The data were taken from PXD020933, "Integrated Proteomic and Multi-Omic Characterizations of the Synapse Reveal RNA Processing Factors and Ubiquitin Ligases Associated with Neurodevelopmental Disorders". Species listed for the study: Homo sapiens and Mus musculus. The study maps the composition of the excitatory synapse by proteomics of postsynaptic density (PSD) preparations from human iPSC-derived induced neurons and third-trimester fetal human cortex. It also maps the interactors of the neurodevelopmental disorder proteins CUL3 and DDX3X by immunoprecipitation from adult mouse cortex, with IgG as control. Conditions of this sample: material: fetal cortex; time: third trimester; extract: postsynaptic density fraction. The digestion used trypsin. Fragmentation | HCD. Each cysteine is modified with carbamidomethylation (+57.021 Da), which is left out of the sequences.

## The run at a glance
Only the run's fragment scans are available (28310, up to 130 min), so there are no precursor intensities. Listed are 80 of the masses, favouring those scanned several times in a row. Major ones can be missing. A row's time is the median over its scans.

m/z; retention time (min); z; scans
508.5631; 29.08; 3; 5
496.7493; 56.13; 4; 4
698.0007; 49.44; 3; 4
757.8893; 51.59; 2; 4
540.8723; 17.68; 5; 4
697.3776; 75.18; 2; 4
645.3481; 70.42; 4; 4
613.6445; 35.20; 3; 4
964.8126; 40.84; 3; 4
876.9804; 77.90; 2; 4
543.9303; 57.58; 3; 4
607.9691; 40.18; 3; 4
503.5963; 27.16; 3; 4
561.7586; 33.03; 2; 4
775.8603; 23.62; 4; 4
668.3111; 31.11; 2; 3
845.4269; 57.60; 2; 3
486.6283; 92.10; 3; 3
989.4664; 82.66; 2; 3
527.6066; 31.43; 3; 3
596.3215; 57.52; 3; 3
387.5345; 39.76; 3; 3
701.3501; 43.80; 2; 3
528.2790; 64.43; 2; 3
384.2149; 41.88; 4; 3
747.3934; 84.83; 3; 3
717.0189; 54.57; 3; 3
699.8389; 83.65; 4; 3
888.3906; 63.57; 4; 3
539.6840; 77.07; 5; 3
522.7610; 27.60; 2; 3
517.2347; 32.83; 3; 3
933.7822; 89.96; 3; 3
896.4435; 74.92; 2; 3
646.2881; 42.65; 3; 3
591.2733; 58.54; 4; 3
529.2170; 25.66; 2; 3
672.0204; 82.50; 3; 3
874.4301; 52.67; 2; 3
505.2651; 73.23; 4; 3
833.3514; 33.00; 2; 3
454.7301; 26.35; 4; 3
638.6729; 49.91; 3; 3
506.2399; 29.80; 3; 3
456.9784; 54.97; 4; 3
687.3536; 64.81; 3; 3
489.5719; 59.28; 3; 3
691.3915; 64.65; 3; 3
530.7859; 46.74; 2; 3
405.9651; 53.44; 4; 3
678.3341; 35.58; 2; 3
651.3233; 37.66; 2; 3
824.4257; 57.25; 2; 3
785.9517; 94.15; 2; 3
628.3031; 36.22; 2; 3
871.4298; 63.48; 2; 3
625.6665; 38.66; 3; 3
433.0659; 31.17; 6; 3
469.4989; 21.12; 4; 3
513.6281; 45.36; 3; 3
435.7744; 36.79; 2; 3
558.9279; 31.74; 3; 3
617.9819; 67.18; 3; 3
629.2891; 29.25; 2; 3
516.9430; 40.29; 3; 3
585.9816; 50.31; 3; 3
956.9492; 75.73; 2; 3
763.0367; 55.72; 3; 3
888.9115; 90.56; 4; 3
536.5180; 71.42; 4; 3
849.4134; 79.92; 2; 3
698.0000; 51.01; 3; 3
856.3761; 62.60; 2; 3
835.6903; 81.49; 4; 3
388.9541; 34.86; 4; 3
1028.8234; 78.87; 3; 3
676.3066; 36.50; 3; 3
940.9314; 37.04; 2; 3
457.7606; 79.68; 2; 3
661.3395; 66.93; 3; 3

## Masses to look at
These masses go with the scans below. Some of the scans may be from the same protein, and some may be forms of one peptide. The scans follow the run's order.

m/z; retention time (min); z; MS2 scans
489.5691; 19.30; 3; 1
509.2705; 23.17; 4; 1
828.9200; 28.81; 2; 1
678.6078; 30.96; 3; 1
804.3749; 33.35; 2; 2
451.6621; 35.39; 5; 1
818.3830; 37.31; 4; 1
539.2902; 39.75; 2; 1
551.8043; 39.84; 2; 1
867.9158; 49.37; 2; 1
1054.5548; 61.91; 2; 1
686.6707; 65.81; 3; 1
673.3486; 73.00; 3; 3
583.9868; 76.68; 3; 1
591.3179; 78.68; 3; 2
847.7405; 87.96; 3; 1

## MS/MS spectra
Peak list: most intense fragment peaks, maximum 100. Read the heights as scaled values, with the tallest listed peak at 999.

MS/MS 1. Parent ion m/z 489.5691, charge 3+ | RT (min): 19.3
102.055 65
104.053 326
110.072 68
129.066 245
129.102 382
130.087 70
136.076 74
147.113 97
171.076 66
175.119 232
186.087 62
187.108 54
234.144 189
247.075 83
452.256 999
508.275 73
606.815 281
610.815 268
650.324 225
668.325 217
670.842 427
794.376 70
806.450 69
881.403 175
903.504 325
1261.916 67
Peak identities: -
First choice: no peptide assigned

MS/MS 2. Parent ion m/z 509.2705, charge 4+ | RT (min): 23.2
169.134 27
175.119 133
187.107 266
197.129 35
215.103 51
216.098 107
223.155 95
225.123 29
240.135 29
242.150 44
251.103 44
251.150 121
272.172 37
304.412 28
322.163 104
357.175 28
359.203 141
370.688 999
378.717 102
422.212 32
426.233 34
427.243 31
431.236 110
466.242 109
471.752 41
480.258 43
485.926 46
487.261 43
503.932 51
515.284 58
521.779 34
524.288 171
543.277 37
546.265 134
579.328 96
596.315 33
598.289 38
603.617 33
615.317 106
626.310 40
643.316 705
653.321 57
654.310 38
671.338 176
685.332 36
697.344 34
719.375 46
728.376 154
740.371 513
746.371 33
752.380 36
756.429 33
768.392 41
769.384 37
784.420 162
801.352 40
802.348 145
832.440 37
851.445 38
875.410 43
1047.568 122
Peak identities: 175.119 (y1 +R), 359.203 (y3 +PS), 487.261 (y4 +Q), 615.317 (y5 +Q), 752.380 (y6 +H), 851.445 (y7 +V), 426.233 (y7²⁺), 1047.568 (y9 +PV), 524.288 (y9²⁺), 728.376 (y13²⁺), 485.926 (y13³⁺), 251.150 (b2 +HL), 466.242 (b4 +TN), 579.328 (b5 +L), 598.289 (y5-NH3), 515.284 (y9-H2O²⁺), 671.338 (y12-NH3²⁺), 719.375 (y13-H2O²⁺), 832.440 (b8-H2O), 223.155 (a2)
First choice: HLTNLPSSHPVVHQQPSR (confidence 0.99)
Protein: APC membrane recruitment protein 2 (AMER2, Q8N7J2)

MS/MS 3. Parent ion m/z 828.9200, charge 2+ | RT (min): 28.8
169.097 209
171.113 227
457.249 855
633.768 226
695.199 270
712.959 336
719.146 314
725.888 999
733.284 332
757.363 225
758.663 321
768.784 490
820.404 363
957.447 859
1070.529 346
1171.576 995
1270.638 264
Peak identities: 457.249 (y4), 957.447 (y9), 1070.529 (y10 +L), 1171.576 (y11 +T), 1270.638 (y12 +V), 171.113 (a2), 820.404 (precursor-NH3²⁺), 169.097 (int AP)
First choice: TPSTVTLNNNSAPANR (confidence 0.90)
Protein: Kinase D-interacting substrate of 220 kDa (KIDINS220, Q9ULH0)

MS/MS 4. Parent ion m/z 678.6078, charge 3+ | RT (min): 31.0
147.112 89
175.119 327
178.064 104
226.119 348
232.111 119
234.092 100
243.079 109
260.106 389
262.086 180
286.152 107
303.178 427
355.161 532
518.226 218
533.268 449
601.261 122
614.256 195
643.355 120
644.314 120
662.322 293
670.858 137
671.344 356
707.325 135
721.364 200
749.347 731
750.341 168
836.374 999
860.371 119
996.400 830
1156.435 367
Peak identities: 175.119 (y1 +R), 303.178 (y2 +Q), 533.268 (y4 +TE), 749.347 (y6 +SE), 836.374 (y7 +S), 996.400 (y8 +C), 1156.435 (y9 +C), 260.106 (b2 +VC), 614.256 (b5 +PQE), 286.152 (y2-NH3), 232.111 (a2), 226.119 (int PQ), 234.092 (int TC-CO), 262.086 (int TC), 355.161 (int PQE), 518.226 (int PQEY)
First choice: VCPQEYTCCSSETEQR (confidence 0.99)
Protein: Glypican-2 (GPC2, Q8N158)

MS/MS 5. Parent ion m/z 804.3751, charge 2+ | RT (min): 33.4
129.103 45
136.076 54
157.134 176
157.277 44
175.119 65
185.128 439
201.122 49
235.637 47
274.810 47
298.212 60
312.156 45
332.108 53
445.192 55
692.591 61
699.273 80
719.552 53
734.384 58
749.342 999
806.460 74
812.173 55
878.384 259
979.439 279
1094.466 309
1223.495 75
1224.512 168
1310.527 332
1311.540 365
Peak identities: 175.119 (y1 +R), 749.342 (y7), 878.384 (y8 +E), 979.439 (y9 +T), 1094.466 (y10 +D), 1223.495 (y11 +E), 1310.527 (y12 +S), 185.128 (b2 +LA), 298.212 (b3 +L), 157.134 (a2), 201.122 (int LS), 332.108 (int SED), 445.192 (int LSED), 1311.540 (y12 13C)
First choice: LALSEDTEPSSSESR (confidence 0.99)
Protein: Protein FAM171A2 (FAM171A2, A8MVW0)

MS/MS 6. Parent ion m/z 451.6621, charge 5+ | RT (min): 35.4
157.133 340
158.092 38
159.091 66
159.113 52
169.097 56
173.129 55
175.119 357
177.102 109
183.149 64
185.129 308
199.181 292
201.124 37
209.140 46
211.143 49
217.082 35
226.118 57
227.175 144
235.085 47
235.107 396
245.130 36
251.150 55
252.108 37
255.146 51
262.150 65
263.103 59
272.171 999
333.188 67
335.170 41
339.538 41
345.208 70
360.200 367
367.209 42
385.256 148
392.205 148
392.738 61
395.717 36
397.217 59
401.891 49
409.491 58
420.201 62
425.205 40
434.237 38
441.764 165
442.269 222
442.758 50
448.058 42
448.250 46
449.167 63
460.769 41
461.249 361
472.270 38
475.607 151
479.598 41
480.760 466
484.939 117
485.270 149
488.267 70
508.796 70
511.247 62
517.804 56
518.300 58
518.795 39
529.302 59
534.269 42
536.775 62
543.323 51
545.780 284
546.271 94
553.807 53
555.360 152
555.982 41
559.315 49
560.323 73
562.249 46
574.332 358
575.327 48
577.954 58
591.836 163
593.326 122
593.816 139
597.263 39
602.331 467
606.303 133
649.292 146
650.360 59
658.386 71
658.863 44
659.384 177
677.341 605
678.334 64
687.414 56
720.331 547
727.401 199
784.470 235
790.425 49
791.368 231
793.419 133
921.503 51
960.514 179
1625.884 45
Peak identities: 175.119 (y1 +R), 360.200 (y3 +GQ), 461.249 (y4 +T), 574.332 (y5 +L), 687.414 (y6 +L), 784.470 (y7 +P), 392.738 (y7²⁺), 553.807 (y10²⁺ +ANH), 602.331 (y11²⁺ +P), 401.891 (y11³⁺), 158.092 (y1-NH3), 593.326 (y11-H2O²⁺), 593.816 (y11-NH3²⁺), 650.360 (y12-NH3²⁺), 367.209 (b3-NH3), 793.419 (b7-NH3), 397.217 (b7-NH3²⁺), 460.769 (b8-H2O²⁺), 517.804 (b9-NH3²⁺), 658.386 (b12-H2O²⁺), 727.401 (b13-NH3²⁺), 448.058 (precursor-H2O⁵⁺), 420.201 (int PANH), 518.300 (b9-NH3²⁺ 13C)
First choice: QVRPVTEKLPANHPLLTGQR (confidence 0.90)
Protein: V-type proton ATPase catalytic subunit A (ATP6V1A, P38606)

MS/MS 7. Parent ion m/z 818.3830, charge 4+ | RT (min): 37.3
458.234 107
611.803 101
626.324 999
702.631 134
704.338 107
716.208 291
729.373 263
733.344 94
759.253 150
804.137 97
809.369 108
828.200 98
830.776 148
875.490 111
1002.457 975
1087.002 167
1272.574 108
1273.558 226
Peak identities: 458.234 (y4), 626.324 (y6 +PA), 1002.457 (b19²⁺), 1272.574 (b25²⁺)
First choice: AAREPEEPSQDAPRDPAGEPAGGEEVPAPADR via the M+2 peak (confidence 0.60); alternatively other (confidence 0.40)
Protein: APC membrane recruitment protein 2 (AMER2, Q8N7J2), if the peptide is right

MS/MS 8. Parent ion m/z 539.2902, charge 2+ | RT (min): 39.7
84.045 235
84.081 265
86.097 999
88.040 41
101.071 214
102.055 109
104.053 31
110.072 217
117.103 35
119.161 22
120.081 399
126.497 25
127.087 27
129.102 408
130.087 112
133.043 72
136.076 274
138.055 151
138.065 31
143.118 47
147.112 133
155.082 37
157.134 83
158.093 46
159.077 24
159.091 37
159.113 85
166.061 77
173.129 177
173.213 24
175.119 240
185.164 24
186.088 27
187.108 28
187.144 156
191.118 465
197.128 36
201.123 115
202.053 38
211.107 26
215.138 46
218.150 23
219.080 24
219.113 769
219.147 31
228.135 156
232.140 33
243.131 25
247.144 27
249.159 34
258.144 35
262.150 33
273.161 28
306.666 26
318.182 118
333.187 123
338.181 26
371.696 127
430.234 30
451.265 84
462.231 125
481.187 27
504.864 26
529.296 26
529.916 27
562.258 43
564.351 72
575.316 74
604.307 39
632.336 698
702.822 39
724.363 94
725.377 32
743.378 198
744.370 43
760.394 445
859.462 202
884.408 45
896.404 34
Peak identities: 175.119 (y1 +R), 232.140 (y2 +G), 333.187 (y3 +T), 462.231 (y4 +E), 575.316 (y5 +L), 632.336 (y6 +G), 760.394 (y7 +Q), 859.462 (y8 +V), 430.234 (y8²⁺), 219.113 (b2 +AF), 318.182 (b3 +V), 158.093 (y1-NH3), 371.696 (y7-H2O²⁺), 191.118 (a2), 159.077 (int TG), 186.088 (int QG), 219.147 (int FV-CO), 228.135 (int VQ), 247.144 (int FV), 84.045 (immonium E-H2O), 86.097 (immonium L/I), 101.071 (immonium Q), 102.055 (immonium E), 120.081 (immonium F)
First choice: AFVQGLETGR (confidence 0.99)
Protein: Glypican-2 (GPC2, Q8N158)

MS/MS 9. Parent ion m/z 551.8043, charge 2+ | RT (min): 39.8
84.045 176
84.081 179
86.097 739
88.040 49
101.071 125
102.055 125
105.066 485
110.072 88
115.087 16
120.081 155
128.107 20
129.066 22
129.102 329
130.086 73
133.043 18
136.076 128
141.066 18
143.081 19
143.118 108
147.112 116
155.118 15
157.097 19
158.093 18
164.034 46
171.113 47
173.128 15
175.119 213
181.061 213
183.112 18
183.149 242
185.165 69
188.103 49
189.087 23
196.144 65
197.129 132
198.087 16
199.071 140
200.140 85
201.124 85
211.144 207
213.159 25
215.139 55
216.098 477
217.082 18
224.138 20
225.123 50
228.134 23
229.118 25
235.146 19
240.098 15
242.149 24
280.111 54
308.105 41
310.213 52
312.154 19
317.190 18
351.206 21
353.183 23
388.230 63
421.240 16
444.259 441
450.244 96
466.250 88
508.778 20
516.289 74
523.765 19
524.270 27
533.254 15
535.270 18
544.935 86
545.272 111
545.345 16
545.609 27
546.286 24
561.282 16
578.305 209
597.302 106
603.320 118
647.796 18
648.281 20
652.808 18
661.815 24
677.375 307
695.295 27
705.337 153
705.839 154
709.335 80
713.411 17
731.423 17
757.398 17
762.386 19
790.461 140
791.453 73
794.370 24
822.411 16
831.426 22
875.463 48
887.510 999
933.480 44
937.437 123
Peak identities: 175.119 (y1 +R), 450.244 (y3 +FQ), 578.305 (y4 +Q), 677.375 (y5 +V), 790.461 (y6 +L), 887.510 (y7 +P), 444.259 (y7²⁺), 216.098 (b2 +SQ), 158.093 (y1-NH3), 561.282 (y4-NH3), 198.087 (b2-H2O), 199.071 (b2-NH3), 188.103 (a2), 183.149 (int PL-CO), 185.165 (int LV-CO), 200.140 (int VQ-CO), 211.144 (int PL), 213.159 (int LV), 228.134 (int VQ), 310.213 (int PLV), 84.045 (immonium Q-NH3), 86.097 (immonium L/I), 101.071 (immonium Q), 120.081 (immonium F)
First choice: SQPLVQFQR (confidence 0.99)
Protein: Protein FAM171A2 (FAM171A2, A8MVW0)

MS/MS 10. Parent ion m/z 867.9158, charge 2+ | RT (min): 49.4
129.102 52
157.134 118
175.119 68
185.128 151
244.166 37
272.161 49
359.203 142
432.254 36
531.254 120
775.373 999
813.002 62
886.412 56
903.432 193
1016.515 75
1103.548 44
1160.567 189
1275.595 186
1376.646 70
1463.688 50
Peak identities: 175.119 (y1 +R), 359.203 (y3 +SP), 531.254 (y5 +GD), 775.373 (y7 +PF), 903.432 (y8 +Q), 1016.515 (y9 +L), 1103.548 (y10 +S), 1160.567 (y11 +G), 1275.595 (y12 +D), 185.128 (b2 +LA), 272.161 (b3 +S), 886.412 (y8-NH3), 157.134 (a2), 244.166 (a3)
First choice: LASSTDGSLQPFGDSPR (confidence 0.99)
Protein: Glypican-2 (GPC2, Q8N158)

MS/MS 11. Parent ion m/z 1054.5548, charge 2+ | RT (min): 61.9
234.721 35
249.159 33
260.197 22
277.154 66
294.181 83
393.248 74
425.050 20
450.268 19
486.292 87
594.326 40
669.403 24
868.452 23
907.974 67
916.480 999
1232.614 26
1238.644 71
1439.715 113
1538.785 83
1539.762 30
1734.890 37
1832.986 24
Peak identities: 260.197 (y2 +LK), 486.292 (y4 +PE), 1238.644 (y11), 1439.715 (y14 +GGS), 1538.785 (y15 +V), 1734.890 (y17 +PV), 916.480 (y18²⁺ +P), 277.154 (b2 +YL), 669.403 (b6), 907.974 (y18-NH3²⁺), 249.159 (a2), 294.181 (int PPV), 393.248 (int PPVV), 450.268 (int PPVVG)
First choice: YLPPVVGGSPAEQVNNPELK (confidence 0.90)
Protein: Glypican-2 (GPC2, Q8N158)

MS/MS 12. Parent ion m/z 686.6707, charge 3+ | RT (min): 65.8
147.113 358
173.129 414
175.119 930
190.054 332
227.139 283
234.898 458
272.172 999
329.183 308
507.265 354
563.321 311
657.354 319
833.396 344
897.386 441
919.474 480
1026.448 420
Peak identities: 175.119 (y1 +R), 507.265 (y4 +NAF), 897.386 (y7 +DM(+15.99)Q), 1026.448 (y8 +E), 919.474 (b8), 833.396 (b14²⁺)
First choice: IKSDYAQLLEDM(+15.99)QNAFR (confidence 0.90)
Protein: V-type proton ATPase catalytic subunit A (ATP6V1A, P38606)

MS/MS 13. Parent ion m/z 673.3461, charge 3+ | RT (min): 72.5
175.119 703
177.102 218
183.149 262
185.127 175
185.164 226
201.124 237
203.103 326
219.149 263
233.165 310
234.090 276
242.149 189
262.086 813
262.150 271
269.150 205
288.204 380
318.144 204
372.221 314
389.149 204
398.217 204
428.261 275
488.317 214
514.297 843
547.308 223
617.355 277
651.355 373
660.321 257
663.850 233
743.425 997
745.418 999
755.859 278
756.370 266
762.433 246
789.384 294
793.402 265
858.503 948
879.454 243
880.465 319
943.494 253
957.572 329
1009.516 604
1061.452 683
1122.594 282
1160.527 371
Peak identities: 175.119 (y1 +R), 262.150 (y2 +S), 488.317 (y4 +LL), 617.355 (y5 +E), 745.418 (y6 +Q), 858.503 (y7 +L), 957.572 (y8 +V), 1061.452 (b10), 1160.527 (b11 +V), 1009.516 (precursor²⁺)
First choice: KACPCASSAQVLQELLSR (confidence 0.90)
Protein: Tenascin-R (TNR, Q92752)
Probably co-isolated: TCFVDCLIEQTHPEIR [z=3] - 262.086 (b2), 288.204 (y2), 514.297 (y4), 651.355 (y5), 880.465 (y7), 1122.594 (y9)

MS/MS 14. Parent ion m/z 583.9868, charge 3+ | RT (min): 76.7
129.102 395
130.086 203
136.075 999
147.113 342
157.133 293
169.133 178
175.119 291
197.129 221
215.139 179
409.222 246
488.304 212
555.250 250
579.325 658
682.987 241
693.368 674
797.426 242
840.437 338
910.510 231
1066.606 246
Peak identities: 175.119 (y1 +R), 409.222 (y3 +FS), 579.325 (y5 +GL), 693.368 (y6 +N), 840.437 (y7 +F), 1066.606 (y9 +LI), 797.426 (b7), 910.510 (b8 +I), 136.075 (immonium Y)
First choice: LYAQHALIFNGLFSR (confidence 0.99)
Protein: Glypican-2 (GPC2, Q8N158)

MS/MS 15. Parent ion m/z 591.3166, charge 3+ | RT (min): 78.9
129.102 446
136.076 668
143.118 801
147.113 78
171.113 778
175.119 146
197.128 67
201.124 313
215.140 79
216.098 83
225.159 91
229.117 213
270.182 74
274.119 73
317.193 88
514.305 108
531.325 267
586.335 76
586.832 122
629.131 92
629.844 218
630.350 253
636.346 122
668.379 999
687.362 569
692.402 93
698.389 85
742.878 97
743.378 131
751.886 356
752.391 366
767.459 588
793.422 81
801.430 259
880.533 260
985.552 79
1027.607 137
Peak identities: 175.119 (y1 +R), 317.193 (y3 +AA), 531.325 (y5 +TL), 668.379 (y6 +H), 767.459 (y7 +V), 880.533 (y8 +L), 1027.607 (y9 +F), 514.305 (y9²⁺), 586.335 (y11²⁺ +GS), 629.844 (y12²⁺ +S), 687.362 (y13²⁺ +D), 751.886 (y14²⁺ +E), 801.430 (y15²⁺ +V), 171.113 (b2 +GL), 270.182 (b3 +V), 742.878 (y14-H2O²⁺), 743.378 (y14-NH3²⁺), 143.118 (a2), 197.128 (int TL-H2O), 201.124 (int VE-CO), 215.140 (int TL), 229.117 (int VE), 630.350 (y12²⁺ 13C), 752.391 (y14²⁺ 13C)
First choice: GLVEDSGSFLVHTLAAR (confidence 0.99)
Protein: Glypican-2 (GPC2, Q8N158)

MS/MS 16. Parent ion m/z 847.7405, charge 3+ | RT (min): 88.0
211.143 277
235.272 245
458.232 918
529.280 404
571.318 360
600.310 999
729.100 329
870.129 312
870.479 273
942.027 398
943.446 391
Peak identities: 458.232 (y4), 529.280 (y5 +A), 600.310 (y6 +A), 943.446 (y9 +DEV), 211.143 (int PL)
First choice: TGLCSPEDNSLTPLLDEVAAPEGR (confidence 0.60); alternatively other (confidence 0.40)
Protein: Protein FAM171A2 (FAM171A2, A8MVW0), if the peptide is right

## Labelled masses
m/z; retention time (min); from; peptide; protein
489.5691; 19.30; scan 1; unlabelled; -
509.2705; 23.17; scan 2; HLTNLPSSHPVVHQQPSR; AMER2
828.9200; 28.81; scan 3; TPSTVTLNNNSAPANR; KIDINS220
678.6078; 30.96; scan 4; VCPQEYTCCSSETEQR; GPC2
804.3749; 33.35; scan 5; LALSEDTEPSSSESR; FAM171A2
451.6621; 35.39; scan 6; QVRPVTEKLPANHPLLTGQR; ATP6V1A
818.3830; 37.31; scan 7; AAREPEEPSQDAPRDPAGEPAGGEEVPAPADR via the M+2 peak (uncertain); AMER2, if the peptide is right
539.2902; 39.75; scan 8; AFVQGLETGR; GPC2
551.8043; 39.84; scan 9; SQPLVQFQR; FAM171A2
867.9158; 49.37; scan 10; LASSTDGSLQPFGDSPR; GPC2
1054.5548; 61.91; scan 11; YLPPVVGGSPAEQVNNPELK; GPC2
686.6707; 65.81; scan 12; IKSDYAQLLEDM(+15.99)QNAFR; ATP6V1A
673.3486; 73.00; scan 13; KACPCASSAQVLQELLSR; TNR
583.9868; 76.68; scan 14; LYAQHALIFNGLFSR; GPC2
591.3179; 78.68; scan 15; GLVEDSGSFLVHTLAAR; GPC2
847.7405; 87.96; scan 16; TGLCSPEDNSLTPLLDEVAAPEGR (uncertain); FAM171A2, if the peptide is right

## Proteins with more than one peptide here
- Scans 4, 8, 10, 11, 14 and 15: 6 peptides of Glypican-2 (GPC2, Q8N158). These scans cover residues 61-76, 87-103, 133-147, 195-211, 226-235 and 438-457 of its 579 residues.
- Scans 5 and 9: 2 peptides of Protein FAM171A2 (FAM171A2, A8MVW0). These scans cover residues 150-158 and 724-738 of its 826 residues. Scan 16 may belong here too.
- Scans 6 and 12: 2 peptides of V-type proton ATPase catalytic subunit A (ATP6V1A, P38606). These scans cover residues 213-232 and 597-613 of its 617 residues.